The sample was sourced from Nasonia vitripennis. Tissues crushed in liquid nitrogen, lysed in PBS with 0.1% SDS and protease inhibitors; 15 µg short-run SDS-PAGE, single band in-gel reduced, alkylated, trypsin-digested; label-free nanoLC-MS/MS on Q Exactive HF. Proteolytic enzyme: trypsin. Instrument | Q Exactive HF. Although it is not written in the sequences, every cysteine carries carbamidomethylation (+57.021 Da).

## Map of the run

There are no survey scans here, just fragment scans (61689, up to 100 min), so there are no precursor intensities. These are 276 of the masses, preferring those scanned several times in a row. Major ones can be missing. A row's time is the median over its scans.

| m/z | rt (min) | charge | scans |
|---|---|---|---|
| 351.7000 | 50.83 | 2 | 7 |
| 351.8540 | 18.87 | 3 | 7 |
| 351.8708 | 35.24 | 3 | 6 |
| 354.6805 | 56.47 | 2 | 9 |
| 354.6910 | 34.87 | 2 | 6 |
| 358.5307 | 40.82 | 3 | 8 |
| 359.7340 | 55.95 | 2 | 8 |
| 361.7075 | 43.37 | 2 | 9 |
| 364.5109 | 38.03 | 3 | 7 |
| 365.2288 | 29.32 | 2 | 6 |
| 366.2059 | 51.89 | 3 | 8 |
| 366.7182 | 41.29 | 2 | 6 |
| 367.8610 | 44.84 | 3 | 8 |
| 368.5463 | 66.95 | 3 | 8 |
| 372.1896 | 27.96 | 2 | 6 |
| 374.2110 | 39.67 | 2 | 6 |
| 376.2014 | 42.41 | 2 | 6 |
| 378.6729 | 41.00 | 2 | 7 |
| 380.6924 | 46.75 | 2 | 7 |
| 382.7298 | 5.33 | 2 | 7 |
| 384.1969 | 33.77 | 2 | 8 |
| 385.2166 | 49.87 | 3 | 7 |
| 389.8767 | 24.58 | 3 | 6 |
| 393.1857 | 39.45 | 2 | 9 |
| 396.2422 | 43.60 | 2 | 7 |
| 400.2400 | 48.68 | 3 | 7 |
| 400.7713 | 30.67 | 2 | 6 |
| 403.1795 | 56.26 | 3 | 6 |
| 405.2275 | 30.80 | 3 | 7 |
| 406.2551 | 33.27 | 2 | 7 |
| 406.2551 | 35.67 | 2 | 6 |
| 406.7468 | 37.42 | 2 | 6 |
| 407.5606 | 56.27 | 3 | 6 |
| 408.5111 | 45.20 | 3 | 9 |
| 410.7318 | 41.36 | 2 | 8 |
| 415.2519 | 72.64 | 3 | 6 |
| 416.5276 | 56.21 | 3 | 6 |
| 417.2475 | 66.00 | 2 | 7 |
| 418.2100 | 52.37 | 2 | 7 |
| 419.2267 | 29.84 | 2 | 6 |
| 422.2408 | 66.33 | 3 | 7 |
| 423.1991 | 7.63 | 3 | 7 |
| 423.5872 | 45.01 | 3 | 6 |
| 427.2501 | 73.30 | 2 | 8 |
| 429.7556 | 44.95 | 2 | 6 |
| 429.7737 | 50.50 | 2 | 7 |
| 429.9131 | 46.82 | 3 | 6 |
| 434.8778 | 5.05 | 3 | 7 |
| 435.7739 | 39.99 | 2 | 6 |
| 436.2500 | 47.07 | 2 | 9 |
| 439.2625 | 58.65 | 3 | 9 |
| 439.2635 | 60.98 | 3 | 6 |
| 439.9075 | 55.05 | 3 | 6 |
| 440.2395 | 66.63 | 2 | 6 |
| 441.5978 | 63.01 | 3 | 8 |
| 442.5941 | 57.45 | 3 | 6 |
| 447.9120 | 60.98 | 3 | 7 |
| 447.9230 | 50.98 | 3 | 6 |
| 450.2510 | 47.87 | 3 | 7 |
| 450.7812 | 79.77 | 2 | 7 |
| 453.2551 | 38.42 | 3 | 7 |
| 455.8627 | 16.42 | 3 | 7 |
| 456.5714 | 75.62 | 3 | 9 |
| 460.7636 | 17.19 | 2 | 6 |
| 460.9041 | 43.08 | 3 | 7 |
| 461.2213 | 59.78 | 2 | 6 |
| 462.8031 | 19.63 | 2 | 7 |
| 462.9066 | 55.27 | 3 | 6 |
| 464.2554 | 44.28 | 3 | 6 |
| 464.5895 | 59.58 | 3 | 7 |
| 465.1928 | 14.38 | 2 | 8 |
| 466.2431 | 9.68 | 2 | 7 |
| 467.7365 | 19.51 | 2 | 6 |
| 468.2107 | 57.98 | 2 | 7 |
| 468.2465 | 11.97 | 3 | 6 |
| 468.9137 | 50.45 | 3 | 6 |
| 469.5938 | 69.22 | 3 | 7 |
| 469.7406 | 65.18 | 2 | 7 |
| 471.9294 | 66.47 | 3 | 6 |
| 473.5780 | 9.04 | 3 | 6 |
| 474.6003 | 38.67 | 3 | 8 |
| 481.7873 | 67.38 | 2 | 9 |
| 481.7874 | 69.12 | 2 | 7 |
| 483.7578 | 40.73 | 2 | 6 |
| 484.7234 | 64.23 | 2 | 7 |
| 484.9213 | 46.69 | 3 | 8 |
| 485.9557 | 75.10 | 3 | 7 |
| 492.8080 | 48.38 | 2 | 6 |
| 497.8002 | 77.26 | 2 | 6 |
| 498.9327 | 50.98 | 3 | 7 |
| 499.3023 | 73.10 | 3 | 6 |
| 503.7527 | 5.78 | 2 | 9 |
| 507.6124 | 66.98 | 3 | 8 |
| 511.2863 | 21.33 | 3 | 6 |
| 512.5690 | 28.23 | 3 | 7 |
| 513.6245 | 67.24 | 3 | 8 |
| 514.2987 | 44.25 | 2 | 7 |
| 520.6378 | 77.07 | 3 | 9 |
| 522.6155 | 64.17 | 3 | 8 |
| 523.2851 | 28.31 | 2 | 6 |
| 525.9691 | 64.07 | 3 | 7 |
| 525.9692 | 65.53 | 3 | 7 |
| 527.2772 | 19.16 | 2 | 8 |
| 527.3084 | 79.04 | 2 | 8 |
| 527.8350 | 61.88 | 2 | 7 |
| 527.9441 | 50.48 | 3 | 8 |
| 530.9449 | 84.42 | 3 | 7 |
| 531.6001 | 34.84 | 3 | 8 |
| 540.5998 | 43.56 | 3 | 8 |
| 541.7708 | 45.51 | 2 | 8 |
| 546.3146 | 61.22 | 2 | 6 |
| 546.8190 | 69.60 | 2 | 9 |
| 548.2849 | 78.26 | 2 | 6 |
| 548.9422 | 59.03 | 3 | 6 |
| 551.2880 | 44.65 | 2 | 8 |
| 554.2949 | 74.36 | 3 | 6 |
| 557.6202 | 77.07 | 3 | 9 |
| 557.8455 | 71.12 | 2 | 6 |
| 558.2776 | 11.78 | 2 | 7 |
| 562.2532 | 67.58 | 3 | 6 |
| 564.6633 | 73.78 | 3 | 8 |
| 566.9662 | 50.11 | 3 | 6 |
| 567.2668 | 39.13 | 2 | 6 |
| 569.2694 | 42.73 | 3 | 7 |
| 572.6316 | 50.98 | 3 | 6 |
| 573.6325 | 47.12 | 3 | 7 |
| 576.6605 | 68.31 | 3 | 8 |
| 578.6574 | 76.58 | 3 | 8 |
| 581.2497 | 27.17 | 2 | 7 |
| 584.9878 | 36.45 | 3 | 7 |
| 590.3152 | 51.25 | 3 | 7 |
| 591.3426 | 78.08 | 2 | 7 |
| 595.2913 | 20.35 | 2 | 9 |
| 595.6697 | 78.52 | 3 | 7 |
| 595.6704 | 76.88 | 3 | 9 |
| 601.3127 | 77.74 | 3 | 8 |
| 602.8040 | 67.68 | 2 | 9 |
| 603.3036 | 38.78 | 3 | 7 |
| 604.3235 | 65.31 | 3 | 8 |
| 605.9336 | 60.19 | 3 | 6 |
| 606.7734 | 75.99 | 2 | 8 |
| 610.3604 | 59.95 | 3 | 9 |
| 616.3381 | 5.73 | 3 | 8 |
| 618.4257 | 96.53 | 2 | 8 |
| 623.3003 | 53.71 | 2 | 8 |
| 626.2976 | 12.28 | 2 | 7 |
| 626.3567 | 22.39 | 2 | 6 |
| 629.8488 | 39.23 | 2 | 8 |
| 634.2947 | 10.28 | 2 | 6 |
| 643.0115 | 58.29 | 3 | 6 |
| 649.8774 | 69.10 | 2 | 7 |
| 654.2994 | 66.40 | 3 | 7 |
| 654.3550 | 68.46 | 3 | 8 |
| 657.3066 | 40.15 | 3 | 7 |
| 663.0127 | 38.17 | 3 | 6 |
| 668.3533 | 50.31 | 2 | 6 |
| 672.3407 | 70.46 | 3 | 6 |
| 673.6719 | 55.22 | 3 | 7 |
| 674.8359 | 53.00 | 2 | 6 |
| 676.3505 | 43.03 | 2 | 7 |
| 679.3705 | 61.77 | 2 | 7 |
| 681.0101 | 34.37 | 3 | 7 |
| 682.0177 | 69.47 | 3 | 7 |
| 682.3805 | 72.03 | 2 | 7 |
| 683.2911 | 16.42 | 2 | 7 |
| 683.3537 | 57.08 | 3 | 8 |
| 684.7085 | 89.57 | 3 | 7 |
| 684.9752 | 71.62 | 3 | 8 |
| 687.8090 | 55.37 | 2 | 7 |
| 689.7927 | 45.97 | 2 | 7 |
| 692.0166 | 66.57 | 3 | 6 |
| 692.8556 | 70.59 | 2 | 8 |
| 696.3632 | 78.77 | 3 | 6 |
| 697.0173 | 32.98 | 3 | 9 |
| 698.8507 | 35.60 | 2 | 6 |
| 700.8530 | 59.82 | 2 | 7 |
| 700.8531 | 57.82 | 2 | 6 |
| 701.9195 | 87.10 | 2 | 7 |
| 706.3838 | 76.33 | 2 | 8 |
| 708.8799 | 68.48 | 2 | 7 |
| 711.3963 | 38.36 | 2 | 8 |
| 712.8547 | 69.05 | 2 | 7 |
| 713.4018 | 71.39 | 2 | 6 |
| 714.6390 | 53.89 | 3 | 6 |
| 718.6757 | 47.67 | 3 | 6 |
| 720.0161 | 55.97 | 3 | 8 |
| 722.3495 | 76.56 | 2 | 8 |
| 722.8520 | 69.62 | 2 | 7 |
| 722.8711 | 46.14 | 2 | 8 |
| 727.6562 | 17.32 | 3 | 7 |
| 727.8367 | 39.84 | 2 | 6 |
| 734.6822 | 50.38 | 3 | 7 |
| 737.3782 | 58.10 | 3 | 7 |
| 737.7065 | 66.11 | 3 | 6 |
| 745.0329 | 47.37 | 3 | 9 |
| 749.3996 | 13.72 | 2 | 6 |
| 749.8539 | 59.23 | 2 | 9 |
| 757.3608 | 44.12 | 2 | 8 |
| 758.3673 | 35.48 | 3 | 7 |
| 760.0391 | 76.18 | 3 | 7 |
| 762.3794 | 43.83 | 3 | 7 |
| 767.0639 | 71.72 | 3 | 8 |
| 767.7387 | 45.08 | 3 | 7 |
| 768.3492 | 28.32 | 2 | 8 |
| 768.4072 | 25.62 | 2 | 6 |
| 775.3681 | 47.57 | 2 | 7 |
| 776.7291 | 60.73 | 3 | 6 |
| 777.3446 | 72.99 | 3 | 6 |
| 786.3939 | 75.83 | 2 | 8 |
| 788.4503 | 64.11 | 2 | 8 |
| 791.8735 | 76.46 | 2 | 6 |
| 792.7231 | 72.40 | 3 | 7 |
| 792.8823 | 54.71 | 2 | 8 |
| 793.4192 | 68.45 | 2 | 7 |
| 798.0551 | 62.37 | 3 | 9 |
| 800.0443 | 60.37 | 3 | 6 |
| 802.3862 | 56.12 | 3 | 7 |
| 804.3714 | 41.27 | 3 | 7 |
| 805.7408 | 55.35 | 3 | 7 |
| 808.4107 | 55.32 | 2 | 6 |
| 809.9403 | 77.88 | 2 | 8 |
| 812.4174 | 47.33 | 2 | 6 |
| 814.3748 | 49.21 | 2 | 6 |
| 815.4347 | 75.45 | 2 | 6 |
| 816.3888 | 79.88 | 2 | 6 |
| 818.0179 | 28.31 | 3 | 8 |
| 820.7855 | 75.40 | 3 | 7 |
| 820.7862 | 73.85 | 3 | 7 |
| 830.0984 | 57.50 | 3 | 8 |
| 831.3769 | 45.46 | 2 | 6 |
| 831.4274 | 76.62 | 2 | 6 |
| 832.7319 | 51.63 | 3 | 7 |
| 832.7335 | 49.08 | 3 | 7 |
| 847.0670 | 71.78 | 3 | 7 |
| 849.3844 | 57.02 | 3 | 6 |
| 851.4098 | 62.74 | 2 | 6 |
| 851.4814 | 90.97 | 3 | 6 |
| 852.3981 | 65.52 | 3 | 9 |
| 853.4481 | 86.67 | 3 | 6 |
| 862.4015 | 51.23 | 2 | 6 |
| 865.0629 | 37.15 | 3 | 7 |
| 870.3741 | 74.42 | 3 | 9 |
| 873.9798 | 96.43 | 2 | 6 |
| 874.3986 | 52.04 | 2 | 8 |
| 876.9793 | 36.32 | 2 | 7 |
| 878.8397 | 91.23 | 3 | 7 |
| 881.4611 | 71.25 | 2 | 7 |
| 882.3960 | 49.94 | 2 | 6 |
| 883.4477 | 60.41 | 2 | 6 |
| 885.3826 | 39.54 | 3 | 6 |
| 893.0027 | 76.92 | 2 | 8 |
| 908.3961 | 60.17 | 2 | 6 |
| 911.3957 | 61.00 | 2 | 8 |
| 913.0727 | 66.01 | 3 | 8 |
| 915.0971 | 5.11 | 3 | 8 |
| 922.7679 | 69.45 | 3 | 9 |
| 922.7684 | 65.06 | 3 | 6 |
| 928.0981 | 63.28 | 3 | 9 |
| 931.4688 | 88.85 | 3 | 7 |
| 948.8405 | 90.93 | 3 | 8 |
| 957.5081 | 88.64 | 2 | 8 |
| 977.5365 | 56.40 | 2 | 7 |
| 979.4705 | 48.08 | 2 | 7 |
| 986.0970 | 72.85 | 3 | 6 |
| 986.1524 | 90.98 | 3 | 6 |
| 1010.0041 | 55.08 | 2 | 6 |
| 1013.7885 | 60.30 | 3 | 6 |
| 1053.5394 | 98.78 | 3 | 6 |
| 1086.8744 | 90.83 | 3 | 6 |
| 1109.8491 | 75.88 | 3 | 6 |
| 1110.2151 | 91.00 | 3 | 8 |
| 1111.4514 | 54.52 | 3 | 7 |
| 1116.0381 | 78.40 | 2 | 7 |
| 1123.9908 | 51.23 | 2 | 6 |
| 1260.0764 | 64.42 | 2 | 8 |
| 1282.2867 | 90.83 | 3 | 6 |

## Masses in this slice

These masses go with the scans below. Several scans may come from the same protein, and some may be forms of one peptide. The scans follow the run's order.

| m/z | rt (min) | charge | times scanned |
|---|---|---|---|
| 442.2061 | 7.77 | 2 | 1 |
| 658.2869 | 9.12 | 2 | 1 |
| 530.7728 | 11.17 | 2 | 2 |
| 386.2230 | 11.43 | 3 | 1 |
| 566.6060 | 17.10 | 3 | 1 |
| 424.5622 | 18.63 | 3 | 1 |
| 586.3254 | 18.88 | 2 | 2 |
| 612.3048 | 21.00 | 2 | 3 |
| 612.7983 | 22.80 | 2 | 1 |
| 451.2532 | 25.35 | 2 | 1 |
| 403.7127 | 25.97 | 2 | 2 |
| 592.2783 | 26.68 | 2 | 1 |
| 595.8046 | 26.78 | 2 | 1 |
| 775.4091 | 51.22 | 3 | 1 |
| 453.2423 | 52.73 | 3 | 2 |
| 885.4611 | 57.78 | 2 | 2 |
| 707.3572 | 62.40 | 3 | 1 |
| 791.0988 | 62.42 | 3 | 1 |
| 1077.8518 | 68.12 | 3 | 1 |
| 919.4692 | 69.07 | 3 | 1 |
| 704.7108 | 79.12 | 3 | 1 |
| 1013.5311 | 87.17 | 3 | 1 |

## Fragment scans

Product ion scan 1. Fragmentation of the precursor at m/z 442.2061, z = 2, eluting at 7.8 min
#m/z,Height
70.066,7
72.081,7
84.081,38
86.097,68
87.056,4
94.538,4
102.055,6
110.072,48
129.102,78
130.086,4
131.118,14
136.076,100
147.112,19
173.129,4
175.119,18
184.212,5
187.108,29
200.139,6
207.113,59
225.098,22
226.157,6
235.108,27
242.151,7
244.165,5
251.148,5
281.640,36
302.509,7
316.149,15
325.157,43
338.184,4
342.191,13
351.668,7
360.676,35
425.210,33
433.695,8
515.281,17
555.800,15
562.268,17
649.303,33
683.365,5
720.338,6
Potential peptides:
- YASHSYR (almost certain, 99%)
Matched peaks: imm H 110.072; imm Y 136.076; y1 175.119; a2 207.113; SH internal 225.098; b2 235.108; y4^2 281.640; y5-H2O^2 316.149; y5^2 325.157; y2 338.184; y6-H2O^2 351.668; y6^2 360.676; y3 425.210; parent-NH3^2 433.695; y4 562.268; y5 649.303; y6 720.338

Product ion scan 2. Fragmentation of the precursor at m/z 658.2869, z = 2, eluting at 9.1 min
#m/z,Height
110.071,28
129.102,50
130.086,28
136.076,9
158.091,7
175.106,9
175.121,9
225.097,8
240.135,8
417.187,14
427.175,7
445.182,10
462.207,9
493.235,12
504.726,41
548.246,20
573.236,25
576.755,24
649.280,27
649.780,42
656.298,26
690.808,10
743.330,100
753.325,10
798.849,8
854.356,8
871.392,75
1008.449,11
Potential peptides:
- YGSHQSYSSGSR (almost certain, 99%)
Matched peaks: imm H 110.071; imm Y 136.076; y1-NH3 158.091; y1 175.121; SH internal 225.097; a4 417.187; b4-H2O 427.175; b4 445.182; y5 493.235; y9^2 504.726; y10^2 548.246; b5 573.236; y11^2 576.755; parent-H2O^2 649.280; parent-NH3^2 649.780; y6 656.298; y7 743.330; y8-NH3 854.356; y8 871.392; y9 1008.449

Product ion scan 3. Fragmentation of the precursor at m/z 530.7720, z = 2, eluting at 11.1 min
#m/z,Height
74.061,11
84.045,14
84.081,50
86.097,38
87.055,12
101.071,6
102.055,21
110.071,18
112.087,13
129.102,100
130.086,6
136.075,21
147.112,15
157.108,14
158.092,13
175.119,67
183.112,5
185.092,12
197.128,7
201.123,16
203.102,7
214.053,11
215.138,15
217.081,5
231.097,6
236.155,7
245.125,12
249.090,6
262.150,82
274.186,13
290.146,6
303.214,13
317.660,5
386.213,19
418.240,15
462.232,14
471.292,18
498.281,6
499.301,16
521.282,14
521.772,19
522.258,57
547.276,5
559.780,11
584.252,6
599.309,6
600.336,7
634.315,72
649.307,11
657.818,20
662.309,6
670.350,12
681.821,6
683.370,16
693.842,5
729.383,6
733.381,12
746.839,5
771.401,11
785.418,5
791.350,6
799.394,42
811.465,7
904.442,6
Potential peptides:
- RLEAEAESR (almost certain, 99%)
Matched peaks: imm E-H2O 84.045; imm L/I 86.097; imm E 102.055; imm R-NH3 112.087; y1-H2O 157.108; y1-NH3 158.092; y1 175.119; y2-NH3 245.125; y2 262.150; y4 462.232; parent-H2O^2 521.772; parent-NH3^2 522.258; b5 599.309; y6 662.309; b6 670.350; a7 771.401; y7 791.350; b7 799.394; y8 904.442

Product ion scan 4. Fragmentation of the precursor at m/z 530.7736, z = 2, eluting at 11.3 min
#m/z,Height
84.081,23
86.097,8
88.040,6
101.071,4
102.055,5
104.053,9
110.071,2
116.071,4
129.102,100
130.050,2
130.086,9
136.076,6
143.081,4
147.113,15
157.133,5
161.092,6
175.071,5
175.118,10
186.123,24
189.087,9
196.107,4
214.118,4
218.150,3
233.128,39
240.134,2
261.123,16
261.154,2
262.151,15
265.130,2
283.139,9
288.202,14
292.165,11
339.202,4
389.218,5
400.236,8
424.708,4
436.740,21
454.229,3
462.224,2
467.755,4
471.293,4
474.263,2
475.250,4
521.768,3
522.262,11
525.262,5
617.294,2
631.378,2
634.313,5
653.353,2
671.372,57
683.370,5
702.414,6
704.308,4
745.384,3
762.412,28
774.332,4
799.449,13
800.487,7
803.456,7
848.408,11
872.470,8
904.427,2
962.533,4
Same precursor as scan 3 and at about the same time. The peaks in common include that scan's y1, y2, y4 and y8.
Potential peptides:
- RLEAEAESR (highly likely, 90%)
Matched peaks: imm L/I 86.097; imm E 102.055; y1 175.118; y2 262.151; y4 462.224; parent-H2O^2 521.768; parent-NH3^2 522.262; y7-NH3 774.332; y8 904.427
Probable second peptide in the scan: PYKPVEQAK, 2+, precursor 530.30. Ions: y1 147.113; y2 218.150; b2 261.123; b3 389.218; y4 475.250; y6 671.372; y8 962.533

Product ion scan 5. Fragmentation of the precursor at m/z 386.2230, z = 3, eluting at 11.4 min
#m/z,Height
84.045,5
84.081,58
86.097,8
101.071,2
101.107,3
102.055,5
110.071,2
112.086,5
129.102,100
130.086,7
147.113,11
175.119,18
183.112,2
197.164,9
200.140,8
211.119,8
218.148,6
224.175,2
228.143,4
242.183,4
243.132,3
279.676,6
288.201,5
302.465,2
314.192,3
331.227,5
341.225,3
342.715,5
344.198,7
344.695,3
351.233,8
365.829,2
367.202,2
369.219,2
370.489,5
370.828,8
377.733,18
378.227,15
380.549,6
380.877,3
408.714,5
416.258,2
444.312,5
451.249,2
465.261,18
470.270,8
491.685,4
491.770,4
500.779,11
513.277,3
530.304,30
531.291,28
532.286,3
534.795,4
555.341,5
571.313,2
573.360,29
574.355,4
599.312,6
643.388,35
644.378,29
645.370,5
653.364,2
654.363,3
Potential peptides:
- ARIEEQVRR (almost certain, 99%)
Matched peaks: imm E-H2O 84.045; imm L/I 86.097; imm Q 101.071; imm E 102.055; imm R-NH3 112.086; y1 175.119; b2-NH3 211.119; b2 228.143; y4^2 279.676; y2-NH3 314.192; b3 341.225; y5^2 344.198; parent-NH3^3 380.549; y6^2 408.714; y7^2 465.261; b4 470.270; b8^2 491.770; y8-NH3^2 534.795; a5 571.313; b5 599.312

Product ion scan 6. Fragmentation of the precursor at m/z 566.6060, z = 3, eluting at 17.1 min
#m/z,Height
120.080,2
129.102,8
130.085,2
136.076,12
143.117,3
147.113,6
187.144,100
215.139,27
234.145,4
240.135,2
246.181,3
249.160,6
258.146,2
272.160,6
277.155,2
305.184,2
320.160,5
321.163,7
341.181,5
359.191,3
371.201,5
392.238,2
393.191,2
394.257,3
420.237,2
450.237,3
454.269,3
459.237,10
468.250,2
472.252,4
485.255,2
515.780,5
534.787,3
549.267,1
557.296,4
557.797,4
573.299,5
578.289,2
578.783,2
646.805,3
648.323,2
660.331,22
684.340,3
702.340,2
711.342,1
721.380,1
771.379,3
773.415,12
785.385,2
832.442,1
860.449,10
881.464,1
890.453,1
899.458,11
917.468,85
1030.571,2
Potential peptides:
- YLEHGEHGGHLYGTK (highly likely, 90%)
Matched peaks: y1-H2O 129.102; y1-NH3 130.085; imm Y 136.076; y1 147.113; a2 249.160; b2 277.155; y3 305.184; y4-H2O 450.237; y4 468.250; y9^2 485.255; y11^2 578.289; y12^2 646.805; y13-H2O^2 702.340; y13^2 711.342; y8 832.442

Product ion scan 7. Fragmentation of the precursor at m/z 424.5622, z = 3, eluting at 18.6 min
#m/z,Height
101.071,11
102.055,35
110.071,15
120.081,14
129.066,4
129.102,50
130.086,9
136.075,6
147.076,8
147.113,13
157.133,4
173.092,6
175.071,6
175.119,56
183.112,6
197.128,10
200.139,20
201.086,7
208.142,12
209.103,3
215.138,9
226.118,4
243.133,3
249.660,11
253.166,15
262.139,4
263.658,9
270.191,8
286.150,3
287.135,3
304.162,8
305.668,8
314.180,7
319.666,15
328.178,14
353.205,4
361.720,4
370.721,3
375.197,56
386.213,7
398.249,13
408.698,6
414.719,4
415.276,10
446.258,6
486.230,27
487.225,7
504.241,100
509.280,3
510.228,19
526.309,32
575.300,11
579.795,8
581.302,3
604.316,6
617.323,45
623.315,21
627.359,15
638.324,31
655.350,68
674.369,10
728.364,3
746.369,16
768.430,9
Potential peptides:
- LRQQELEAER (almost certain, 99%)
Matched peaks: imm Q 101.071; imm E 102.055; EA-CO internal 173.092; y1 175.119; EA internal 201.086; EL-CO internal 215.138; EL internal 243.133; b2-NH3 253.166; b4^2 263.658; b2 270.191; y2-H2O 286.150; y2-NH3 287.135; y2 304.162; b5-NH3^2 319.666; b5^2 328.178; y3 375.197; b3 398.249; y4-H2O 486.230; y4 504.241; b4-NH3 509.280; b4 526.309; y9^2 579.795; y5 617.323; a5 627.359; b5-NH3 638.324; b5 655.350; y6 746.369; b6 768.430

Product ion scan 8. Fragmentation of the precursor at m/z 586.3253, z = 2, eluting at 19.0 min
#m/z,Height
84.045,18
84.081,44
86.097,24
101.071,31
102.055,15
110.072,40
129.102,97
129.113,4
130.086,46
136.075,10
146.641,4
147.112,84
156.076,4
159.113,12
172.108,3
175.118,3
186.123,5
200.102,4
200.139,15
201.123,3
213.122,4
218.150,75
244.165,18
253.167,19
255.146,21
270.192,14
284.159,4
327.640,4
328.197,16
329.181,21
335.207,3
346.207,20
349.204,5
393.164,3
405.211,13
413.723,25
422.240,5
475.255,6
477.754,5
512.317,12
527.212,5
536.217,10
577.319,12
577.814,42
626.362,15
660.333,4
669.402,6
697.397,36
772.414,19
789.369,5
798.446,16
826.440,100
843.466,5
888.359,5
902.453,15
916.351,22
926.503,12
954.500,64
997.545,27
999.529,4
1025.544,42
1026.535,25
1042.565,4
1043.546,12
Potential peptides:
- IRLENAEQAK (almost certain, 99%)
Matched peaks: imm E-H2O 84.045; imm K-NH3 84.081; imm L/I 86.097; imm Q 101.071; imm E 102.055; y1-H2O 129.102; imm R 129.113; y1-NH3 130.086; y1 147.112; QA-CO internal 172.108; QA internal 200.102; y2-H2O 200.139; y2-NH3 201.123; y2 218.150; b2-NH3 253.167; b2 270.192; y3-H2O 328.197; y3-NH3 329.181; y3 346.207; b6^2 349.204; b7-NH3^2 405.211; b7^2 413.723; y4 475.255; b8^2 477.754; b4 512.317; parent-H2O^2 577.319; parent-NH3^2 577.814; b5 626.362; y6 660.333; a6 669.402; b6 697.397; y7 789.369; a7 798.446; b7 826.440; y8 902.453; a8 926.503; b8 954.500; a9 997.545; b9 1025.544

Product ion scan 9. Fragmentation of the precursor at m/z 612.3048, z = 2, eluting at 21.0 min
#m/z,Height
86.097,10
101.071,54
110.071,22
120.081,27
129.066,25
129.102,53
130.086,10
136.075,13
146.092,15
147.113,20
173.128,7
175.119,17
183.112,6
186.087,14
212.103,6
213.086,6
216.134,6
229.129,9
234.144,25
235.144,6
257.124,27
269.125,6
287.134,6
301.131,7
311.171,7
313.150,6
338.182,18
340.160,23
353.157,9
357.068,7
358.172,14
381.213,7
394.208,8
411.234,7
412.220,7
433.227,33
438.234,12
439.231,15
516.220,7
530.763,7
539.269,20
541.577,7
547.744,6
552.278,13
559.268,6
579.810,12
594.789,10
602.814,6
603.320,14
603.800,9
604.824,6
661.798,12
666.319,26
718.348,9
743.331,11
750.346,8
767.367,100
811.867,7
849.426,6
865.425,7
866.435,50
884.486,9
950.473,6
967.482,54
Potential peptides:
- AGQTVTNNGFSK (almost certain, 99%)
Matched peaks: a2 101.071; imm F 120.081; b2 129.066; y1-H2O 129.102; y1-NH3 130.086; y1 147.113; GQ internal 186.087; y2-H2O 216.134; a3 229.129; y2 234.144; b3 257.124; GQT-H2O internal 269.125; GQT internal 287.134; b4-H2O 340.160; b4 358.172; y3 381.213; y4 438.234; b5-H2O 439.231; y10-H2O^2 539.269; y5 552.278; y6 666.319; y7-NH3 750.346; y7 767.367; y8 866.435; y9 967.482

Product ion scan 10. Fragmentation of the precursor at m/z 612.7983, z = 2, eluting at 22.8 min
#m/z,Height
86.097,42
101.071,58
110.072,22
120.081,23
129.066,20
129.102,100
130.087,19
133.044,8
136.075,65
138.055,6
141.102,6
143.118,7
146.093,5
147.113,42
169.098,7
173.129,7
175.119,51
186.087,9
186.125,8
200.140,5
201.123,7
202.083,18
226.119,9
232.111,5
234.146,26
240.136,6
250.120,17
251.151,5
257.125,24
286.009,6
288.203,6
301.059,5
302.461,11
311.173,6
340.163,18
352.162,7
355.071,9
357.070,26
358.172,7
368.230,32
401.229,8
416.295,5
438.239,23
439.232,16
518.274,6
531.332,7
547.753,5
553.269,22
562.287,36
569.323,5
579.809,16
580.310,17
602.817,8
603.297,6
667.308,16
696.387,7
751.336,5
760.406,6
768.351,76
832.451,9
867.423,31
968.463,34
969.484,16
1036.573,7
Relative to scan 9, the neutral mass is about 0.99 Da heavier. Shared peaks include that scan's b2, b3, b4, y1, y2 and y4. Moved by the same mass: that scan's y5 to 553.269, y6 to 667.308, y7 to 768.351, y8 to 867.423, y9 to 968.463.
Potential peptides:
- AGQTVTNN(deam)GFSK (almost certain, 98%)
Matched peaks: a2 101.071; imm F 120.081; b2 129.066; y1-H2O 129.102; y1-NH3 130.087; y1 147.113; TV-CO internal 173.129; GQ internal 186.087; TV internal 201.123; y2 234.146; b3 257.125; b4-H2O 340.163; b4 358.172; y4 438.239; b5-H2O 439.232; y5 553.269; y6 667.308; y7-NH3 751.336; y7 768.351; y8 867.423; y9 968.463

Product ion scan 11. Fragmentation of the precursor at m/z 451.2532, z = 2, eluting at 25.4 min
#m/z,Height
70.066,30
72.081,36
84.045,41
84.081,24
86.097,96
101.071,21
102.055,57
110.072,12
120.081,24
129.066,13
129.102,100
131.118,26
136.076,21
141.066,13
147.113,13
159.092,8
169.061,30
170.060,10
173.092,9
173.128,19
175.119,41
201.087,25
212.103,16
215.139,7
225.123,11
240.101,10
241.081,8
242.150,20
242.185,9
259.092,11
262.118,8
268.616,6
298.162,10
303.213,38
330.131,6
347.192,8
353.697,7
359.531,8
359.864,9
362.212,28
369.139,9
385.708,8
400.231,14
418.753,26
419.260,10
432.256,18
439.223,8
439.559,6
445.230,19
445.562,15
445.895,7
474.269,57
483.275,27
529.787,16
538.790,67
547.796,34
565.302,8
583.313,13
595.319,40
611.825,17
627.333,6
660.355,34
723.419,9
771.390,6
Potential peptides:
- LQALEAEK (highly likely, 90%)
Matched peaks: imm E-H2O 84.045; imm K-NH3 84.081; imm L/I 86.097; imm Q 101.071; imm E 102.055; y1-H2O 129.102; y1 147.113; b2-NH3 225.123; b2 242.150; y3 347.192; y7-H2O^2 385.708; y6 660.355; y7-NH3 771.390

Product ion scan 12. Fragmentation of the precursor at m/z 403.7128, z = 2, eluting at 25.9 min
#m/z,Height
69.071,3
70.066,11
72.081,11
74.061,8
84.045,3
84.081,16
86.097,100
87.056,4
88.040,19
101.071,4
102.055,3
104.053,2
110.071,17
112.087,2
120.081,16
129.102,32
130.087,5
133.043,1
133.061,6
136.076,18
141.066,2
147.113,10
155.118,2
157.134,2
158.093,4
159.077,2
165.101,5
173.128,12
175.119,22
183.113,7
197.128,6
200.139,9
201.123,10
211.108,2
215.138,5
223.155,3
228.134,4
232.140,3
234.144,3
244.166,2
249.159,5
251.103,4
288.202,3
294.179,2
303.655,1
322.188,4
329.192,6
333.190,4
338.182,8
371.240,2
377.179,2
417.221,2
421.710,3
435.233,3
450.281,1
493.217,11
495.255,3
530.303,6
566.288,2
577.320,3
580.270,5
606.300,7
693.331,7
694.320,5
Potential peptides:
- ISICGTR (almost certain, 99%)
Matched peaks: imm T 74.061; imm L/I 86.097; imm R-NH3 112.087; imm C(cam) 133.043; y1-NH3 158.093; a2 173.128; y1 175.119; b2-H2O 183.113; b2 201.123; y5^2 303.655; y3 333.190; y4 493.217; y5 606.300; y6 693.331

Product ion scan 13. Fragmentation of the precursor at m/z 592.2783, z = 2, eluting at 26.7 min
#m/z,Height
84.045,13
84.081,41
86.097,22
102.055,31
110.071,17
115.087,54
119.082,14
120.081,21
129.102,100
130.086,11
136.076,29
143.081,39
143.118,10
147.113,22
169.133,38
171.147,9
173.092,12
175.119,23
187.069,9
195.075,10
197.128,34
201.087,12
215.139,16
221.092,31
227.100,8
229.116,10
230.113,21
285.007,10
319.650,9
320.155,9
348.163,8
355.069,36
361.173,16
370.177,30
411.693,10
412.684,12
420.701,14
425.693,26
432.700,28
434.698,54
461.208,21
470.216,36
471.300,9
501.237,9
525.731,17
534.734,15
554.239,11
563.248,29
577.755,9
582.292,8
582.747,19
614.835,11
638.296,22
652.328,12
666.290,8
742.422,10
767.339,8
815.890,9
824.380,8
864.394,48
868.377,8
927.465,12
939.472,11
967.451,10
Potential peptides:
- YGVPDTSESTK (highly likely, 90%)
Matched peaks: imm E-H2O 84.045; imm K-NH3 84.081; imm E 102.055; y1-H2O 129.102; y1-NH3 130.086; imm Y 136.076; y1 147.113; b2 221.092; y8^2 432.700; y7 767.339; y8 864.394

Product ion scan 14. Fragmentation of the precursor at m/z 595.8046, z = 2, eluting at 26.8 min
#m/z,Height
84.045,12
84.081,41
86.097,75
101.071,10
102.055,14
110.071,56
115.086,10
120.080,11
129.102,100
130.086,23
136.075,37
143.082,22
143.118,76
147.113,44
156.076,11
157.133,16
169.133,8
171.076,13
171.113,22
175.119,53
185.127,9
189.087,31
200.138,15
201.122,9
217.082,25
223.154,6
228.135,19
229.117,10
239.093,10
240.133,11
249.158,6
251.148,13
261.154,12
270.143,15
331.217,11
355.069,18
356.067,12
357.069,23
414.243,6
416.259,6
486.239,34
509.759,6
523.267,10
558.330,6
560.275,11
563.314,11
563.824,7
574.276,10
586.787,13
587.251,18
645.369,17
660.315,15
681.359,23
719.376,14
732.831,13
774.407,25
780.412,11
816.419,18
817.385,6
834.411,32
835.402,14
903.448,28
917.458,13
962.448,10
Potential peptides:
- STVEESAALQR (almost certain, 99%)
Matched peaks: imm E-H2O 84.045; imm L/I 86.097; imm Q 101.071; imm E 102.055; b2-H2O 171.076; y1 175.119; b2 189.087; b3-H2O 270.143; y3 416.259; y5 558.330; y6 645.369; y7 774.407; y8 903.448

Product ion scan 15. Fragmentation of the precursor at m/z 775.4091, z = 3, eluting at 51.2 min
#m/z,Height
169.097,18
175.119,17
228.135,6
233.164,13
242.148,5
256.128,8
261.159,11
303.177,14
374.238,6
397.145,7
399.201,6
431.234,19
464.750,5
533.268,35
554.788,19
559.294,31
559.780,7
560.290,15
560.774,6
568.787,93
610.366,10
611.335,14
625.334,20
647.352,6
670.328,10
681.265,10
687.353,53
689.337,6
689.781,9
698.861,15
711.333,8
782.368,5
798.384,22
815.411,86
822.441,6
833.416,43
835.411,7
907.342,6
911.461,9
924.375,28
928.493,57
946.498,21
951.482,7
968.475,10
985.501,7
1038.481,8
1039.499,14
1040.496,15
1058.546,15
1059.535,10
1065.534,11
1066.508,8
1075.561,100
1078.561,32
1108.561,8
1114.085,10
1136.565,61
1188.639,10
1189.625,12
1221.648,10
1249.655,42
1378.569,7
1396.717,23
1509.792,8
Potential peptides:
- PASVVRPDENAIFIQQQQQR (almost certain, 99%)
Matched peaks: b2 169.097; y1 175.119; a3 228.135; IF-CO internal 233.164; IQ internal 242.148; b3 256.128; IF internal 261.159; y2 303.177; y3 431.234; y7^2 464.750; b10^2 533.268; y4 559.294; b11-H2O^2 559.780; b11^2 568.787; b6 610.366; b12^2 625.334; y5-NH3 670.328; y5 687.353; b13^2 698.861; y6-NH3 798.384; y6 815.411; b8 822.441; y7-NH3 911.461; y7 928.493; b9 951.482; y16^2 985.501; y8-NH3 1058.546; b10 1065.534; y8 1075.561; y18^2 1078.561; y19^2 1114.085; b11 1136.565; y9 1188.639; a12 1221.648; b12 1249.655; b13 1396.717; b14 1509.792

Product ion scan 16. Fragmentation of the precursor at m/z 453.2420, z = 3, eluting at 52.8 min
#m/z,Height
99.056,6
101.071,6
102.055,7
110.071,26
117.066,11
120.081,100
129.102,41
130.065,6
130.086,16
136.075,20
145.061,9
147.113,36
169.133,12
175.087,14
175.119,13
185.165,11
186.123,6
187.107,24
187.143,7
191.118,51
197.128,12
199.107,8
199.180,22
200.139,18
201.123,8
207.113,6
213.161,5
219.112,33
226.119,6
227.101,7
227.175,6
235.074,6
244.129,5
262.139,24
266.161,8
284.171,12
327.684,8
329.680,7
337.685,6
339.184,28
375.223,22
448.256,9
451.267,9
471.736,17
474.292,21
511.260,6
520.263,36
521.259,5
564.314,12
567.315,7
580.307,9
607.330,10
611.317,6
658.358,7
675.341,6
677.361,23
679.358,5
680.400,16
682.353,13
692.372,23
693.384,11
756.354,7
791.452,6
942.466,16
Potential peptides:
- AFVPPEADFVHK isolated at M+1 (more likely than not, 70%)
Matched peaks: imm E 102.055; imm H 110.071; imm F 120.081; y1-H2O 129.102; y1-NH3 130.086; y1 147.113; a2 191.118; b2 219.112; y2-H2O 266.161; y2 284.171; y8^2 471.736; y9-H2O^2 511.260; y9^2 520.263; y8 942.466

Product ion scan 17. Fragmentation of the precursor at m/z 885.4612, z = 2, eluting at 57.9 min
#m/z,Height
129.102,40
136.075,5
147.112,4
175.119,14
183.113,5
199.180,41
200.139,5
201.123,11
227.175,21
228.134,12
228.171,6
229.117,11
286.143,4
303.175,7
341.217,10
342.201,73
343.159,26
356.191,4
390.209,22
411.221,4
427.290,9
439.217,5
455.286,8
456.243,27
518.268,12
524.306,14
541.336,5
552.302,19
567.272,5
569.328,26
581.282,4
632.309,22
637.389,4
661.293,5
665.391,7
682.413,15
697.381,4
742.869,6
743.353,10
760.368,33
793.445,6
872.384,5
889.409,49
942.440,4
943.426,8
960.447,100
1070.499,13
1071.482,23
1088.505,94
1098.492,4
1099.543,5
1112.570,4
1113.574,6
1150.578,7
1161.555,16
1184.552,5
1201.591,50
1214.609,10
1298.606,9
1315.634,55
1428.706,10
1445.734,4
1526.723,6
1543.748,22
Potential peptides:
- LIDLNLQAEQNQSQR (almost certain, 99%)
Matched peaks: y1 175.119; a2 199.180; LN-CO internal 200.139; ID-CO internal 201.123; b2 227.175; LN internal 228.134; ID internal 229.117; y2 303.175; LNL internal 341.217; b3 342.201; DLN internal 343.159; NLQ internal 356.191; y3 390.209; a4 427.290; b4 455.286; IDLN internal 456.243; y4 518.268; a5 541.336; b5-NH3 552.302; b5 569.328; y5 632.309; b6-NH3 665.391; b6 682.413; y6 760.368; b7-NH3 793.445; y7-NH3 872.384; y7 889.409; y8-H2O 942.440; y8-NH3 943.426; y8 960.447; y9-H2O 1070.499; y9-NH3 1071.482; y9 1088.505; y10-NH3 1184.552; y10 1201.591; y11-NH3 1298.606; y11 1315.634; y12 1428.706; y13-NH3 1526.723; y13 1543.748

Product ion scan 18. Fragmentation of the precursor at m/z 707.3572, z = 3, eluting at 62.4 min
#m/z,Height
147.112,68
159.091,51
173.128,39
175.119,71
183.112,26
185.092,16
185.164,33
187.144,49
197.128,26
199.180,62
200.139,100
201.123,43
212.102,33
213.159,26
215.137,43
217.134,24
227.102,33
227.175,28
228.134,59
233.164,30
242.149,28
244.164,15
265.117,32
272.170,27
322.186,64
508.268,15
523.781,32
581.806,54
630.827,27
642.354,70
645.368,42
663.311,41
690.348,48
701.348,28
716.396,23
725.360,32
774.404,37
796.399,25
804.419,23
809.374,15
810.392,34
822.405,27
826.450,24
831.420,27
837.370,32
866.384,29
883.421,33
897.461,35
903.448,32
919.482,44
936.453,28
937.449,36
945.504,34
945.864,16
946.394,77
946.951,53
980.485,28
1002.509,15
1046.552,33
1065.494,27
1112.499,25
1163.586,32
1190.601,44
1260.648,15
Potential peptides:
- NLTEDDLKSTVEESAALQR isolated at M+1 (almost certain, 99%)
Matched peaks: y1 175.119; a2 200.139; b2 228.134; y6 645.368; parent-NH3^3 701.348; y13^2 716.396; y7 774.404; y15-H2O^2 822.405; y15^2 831.420; y8 903.448; y17-H2O^2 937.449; y9 1002.509; y11 1190.601

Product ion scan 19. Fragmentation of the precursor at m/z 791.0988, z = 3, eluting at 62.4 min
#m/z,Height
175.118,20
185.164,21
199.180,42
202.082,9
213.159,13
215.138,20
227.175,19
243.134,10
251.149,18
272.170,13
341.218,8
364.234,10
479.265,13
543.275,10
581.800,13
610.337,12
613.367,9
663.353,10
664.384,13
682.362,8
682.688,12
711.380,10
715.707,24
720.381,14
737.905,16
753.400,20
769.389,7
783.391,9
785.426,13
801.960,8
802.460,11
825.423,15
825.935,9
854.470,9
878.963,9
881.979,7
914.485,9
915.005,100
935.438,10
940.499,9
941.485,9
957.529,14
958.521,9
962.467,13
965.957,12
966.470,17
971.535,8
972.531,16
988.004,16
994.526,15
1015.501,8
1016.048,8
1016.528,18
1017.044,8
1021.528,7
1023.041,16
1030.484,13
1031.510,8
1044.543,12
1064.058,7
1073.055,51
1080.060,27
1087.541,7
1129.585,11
Potential peptides:
- LINSDPEKFGTIVPFTSRPPR (almost certain, 99%)
Matched peaks: y1 175.118; IV-CO internal 185.164; a2 199.180; NS internal 202.082; IV internal 213.159; TI internal 215.138; b2 227.175; y2 272.170; b3 341.218; y8^2 479.265; b5 543.275; y12^2 664.384; y19^3 715.707; y13^2 737.905; y20^3 753.400; parent-NH3^3 785.426; y14^2 801.960; y14^2 isotope 802.460; y16^2 915.005; y8-NH3 940.499; y8 957.529; y17^2 972.531; y18^2 1016.048; b9 1044.543; y19-H2O^2 1064.058; y19^2 1073.055; y20^2 1129.585

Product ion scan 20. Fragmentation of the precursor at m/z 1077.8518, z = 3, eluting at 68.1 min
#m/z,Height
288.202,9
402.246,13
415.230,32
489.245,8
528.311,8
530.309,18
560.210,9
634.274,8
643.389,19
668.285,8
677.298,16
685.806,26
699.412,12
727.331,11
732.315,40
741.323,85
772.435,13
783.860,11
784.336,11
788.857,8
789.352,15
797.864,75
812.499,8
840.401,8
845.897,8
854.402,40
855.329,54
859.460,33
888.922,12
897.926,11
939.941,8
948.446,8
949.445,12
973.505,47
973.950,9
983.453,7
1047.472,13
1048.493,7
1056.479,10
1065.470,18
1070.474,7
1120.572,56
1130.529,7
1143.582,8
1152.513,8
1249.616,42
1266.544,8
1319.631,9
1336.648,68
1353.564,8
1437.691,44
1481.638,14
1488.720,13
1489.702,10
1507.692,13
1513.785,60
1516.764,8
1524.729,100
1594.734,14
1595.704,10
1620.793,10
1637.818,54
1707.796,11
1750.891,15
Potential peptides:
- YGSHDSHAPLSNSQILSTSEFNSELQNIR (almost certain, 99%)
Matched peaks: y2 288.202; y3 402.246; y4 530.309; b5 560.210; y5 643.389; b13-H2O^2 668.285; b13^2 677.298; b14-H2O^2 732.315; b14^2 741.323; y6 772.435; b15-H2O^2 788.857; b15-NH3^2 789.352; b15^2 797.864; b16-NH3^2 845.897; b16^2 854.402; b8 855.329; y7 859.460; b17-H2O^2 888.922; b17^2 897.926; b18-NH3^2 939.941; b18^2 948.446; y8 973.505; b19-NH3^2 983.453; b10-H2O 1047.472; b20^2 1056.479; b10 1065.470; y9 1120.572; b11 1152.513; y10 1249.616; b12 1266.544; y11-NH3 1319.631; y11 1336.648; b13 1353.564; y12 1437.691; b14 1481.638; y13-NH3 1507.692; y13 1524.729; b15 1594.734; y14-NH3 1620.793; y14 1637.818; b16 1707.796; y15 1750.891

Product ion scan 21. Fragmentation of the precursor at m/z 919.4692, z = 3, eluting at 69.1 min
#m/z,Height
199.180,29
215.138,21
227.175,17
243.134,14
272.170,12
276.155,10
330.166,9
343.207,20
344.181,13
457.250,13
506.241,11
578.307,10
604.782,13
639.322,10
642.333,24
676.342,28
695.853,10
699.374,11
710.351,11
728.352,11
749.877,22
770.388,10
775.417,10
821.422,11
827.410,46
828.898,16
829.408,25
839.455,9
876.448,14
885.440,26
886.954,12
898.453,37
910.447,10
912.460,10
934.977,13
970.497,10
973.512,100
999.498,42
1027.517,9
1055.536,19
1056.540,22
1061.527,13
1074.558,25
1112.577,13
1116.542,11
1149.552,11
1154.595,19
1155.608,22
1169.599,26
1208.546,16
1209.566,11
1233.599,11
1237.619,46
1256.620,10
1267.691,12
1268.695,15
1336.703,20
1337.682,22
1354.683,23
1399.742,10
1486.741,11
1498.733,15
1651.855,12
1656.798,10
Potential peptides:
- LETLDENAVIGTPGLDRPGTWQDEK isolated at M+2 (highly likely, 90%)
Matched peaks: a2 215.138; b2 243.134; y2 276.155; TLD internal 330.166; b3 344.181; y15^2 828.898; y16^2 885.440; y17^2 934.977; y18^2 970.497; y19^2 1027.517; y9 1116.542; y21^2 1149.552; y13 1498.733; y15 1656.798

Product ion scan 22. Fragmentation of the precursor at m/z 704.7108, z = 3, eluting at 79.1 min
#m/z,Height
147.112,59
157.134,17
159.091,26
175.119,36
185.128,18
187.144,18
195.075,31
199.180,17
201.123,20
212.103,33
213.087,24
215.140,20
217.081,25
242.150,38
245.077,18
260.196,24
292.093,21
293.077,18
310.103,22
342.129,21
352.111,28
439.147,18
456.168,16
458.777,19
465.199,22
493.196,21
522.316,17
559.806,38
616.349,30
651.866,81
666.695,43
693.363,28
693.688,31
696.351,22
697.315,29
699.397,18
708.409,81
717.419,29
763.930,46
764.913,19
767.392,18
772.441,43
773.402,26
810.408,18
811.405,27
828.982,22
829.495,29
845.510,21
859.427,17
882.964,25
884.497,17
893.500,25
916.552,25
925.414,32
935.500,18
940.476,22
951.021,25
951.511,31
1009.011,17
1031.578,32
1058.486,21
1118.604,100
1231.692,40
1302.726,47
Potential peptides:
- NPDELQIAISDAKENLTLK (almost certain, 99%)
Matched peaks: y1 147.112; IA-CO internal 157.134; IA internal 185.128; LT-CO internal 187.144; b2-NH3 195.075; IS internal 201.123; b2 212.103; PD internal 213.087; LT internal 215.140; DE-CO internal 217.081; LQ internal 242.150; DE internal 245.077; y2 260.196; b3-NH3 310.103; PDE internal 342.129; b4-NH3 439.147; b4 456.168; y8^2 458.777; y10^2 559.806; y11^2 616.349; y12^2 651.866; y18^3 666.695; PDELQI internal 696.351; b6 697.315; y6-H2O 699.397; y13^2 708.409; y6 717.419; y14-NH3^2 763.930; y14^2 772.441; b7 810.408; y15^2 828.982; y7 845.510; y16-H2O^2 884.497; y16^2 893.500; y8 916.552; y17^2 951.021; y9 1031.578; y10 1118.604; y11 1231.692; y12 1302.726

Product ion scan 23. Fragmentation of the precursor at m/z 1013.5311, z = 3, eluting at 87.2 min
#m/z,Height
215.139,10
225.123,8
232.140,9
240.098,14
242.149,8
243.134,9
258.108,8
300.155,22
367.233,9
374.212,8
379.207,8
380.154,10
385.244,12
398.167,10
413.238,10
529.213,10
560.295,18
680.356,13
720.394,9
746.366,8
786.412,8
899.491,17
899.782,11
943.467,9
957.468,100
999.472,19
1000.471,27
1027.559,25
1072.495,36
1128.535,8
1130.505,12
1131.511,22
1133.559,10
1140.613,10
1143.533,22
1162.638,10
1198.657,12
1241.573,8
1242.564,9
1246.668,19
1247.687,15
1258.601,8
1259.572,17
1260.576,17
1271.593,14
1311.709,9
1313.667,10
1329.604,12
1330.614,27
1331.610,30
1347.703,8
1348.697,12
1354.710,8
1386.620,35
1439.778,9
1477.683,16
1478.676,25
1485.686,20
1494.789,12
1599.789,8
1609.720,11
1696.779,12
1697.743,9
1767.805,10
Potential peptides:
- EIGLPFQKGDILQIVDQADPNWWQAR isolated at M+1 (almost certain, 99%)
Matched peaks: a2 215.139; b2-H2O 225.123; b2 243.134; b3 300.155; y3 374.212; a4 385.244; ADPN internal 398.167; b4 413.238; y4 560.295; b13^2 720.394; y5 746.366; y7 957.468; y8 1072.495; y9 1143.533; b11 1198.657; y10 1271.593; y11 1386.620; b13 1439.778; y12 1485.686

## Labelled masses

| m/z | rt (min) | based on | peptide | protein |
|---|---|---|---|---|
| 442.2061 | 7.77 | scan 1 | YASHSYR | Uncharacterized protein (A0A7M6UDT2) |
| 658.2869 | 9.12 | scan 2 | YGSHQSYSSGSR | Uncharacterized protein (A0A7M6UDT2) |
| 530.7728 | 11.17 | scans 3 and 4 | RLEAEAESR | Uncharacterized protein (A0A7M6UDT2) |
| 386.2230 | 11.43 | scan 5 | ARIEEQVRR | Uncharacterized protein (A0A7M6UDT2) |
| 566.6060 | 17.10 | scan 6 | YLEHGEHGGHLYGTK | MAGUK p55 subfamily member 6 (A0A7M7IVG4) |
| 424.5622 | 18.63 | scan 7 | LRQQELEAER | Uncharacterized protein (A0A7M6UDT2) |
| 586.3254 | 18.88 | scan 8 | IRLENAEQAK | Uncharacterized protein (A0A7M6UDT2) |
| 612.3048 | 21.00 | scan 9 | AGQTVTNNGFSK | Uncharacterized protein (A0A7M6UDT2) |
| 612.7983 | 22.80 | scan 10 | AGQTVTNN(deam)GFSK | Uncharacterized protein (A0A7M6UDT2) |
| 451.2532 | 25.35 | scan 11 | LQALEAEK | Uncharacterized protein (A0A7M6UDT2) |
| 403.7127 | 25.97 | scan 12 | ISICGTR | MAGUK p55 subfamily member 6 (A0A7M7IVG4) |
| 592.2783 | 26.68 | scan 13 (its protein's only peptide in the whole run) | YGVPDTSESTK | Tubulin-specific chaperone E (A0A7M7G6F1) (rests on one peptide) |
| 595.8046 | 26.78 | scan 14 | STVEESAALQR | MAGUK p55 subfamily member 6 (A0A7M7IVG4) |
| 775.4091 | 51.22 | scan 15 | PASVVRPDENAIFIQQQQQR | Uncharacterized protein (A0A7M6UDT2) |
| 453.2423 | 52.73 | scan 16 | AFVPPEADFVHK isolated at M+1 (uncertain) | MAGUK p55 subfamily member 6 (A0A7M7IVG4), if the peptide is right |
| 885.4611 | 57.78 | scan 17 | LIDLNLQAEQNQSQR | Uncharacterized protein (A0A7M6UDT2) |
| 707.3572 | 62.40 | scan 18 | NLTEDDLKSTVEESAALQR isolated at M+1 | MAGUK p55 subfamily member 6 (A0A7M7IVG4) |
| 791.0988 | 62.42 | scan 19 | LINSDPEKFGTIVPFTSRPPR | MAGUK p55 subfamily member 6 (A0A7M7IVG4) |
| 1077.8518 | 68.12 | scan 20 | YGSHDSHAPLSNSQILSTSEFNSELQNIR | Uncharacterized protein (A0A7M6UDT2) |
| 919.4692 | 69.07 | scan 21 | LETLDENAVIGTPGLDRPGTWQDEK isolated at M+2 | Uncharacterized protein (A0A7M6UDT2) |
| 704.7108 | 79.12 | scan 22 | NPDELQIAISDAKENLTLK | MAGUK p55 subfamily member 6 (A0A7M7IVG4) |
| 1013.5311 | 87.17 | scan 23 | EIGLPFQKGDILQIVDQADPNWWQAR isolated at M+1 | MAGUK p55 subfamily member 6 (A0A7M7IVG4) |

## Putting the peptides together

- Scans 1, 2, 3, 4, 5, 7, 8, 9, 10, 11, 15, 17, 20 and 21: 12 peptides of Uncharacterized protein (A0A7M6UDT2). These scans cover residues 49-60, 69-93, 108-155, 255-274, 317-331, 350-358, 378-387, 398-407, 416-424 and 427-434 of its 770 residues.
- Scans 6, 12, 14, 18, 19, 22 and 23: 7 peptides of MAGUK p55 subfamily member 6 (A0A7M7IVG4). These scans cover residues 289-307, 349-374, 410-416, 473-493, 519-533 and 596-614 of its 656 residues. Scan 16 may belong here too.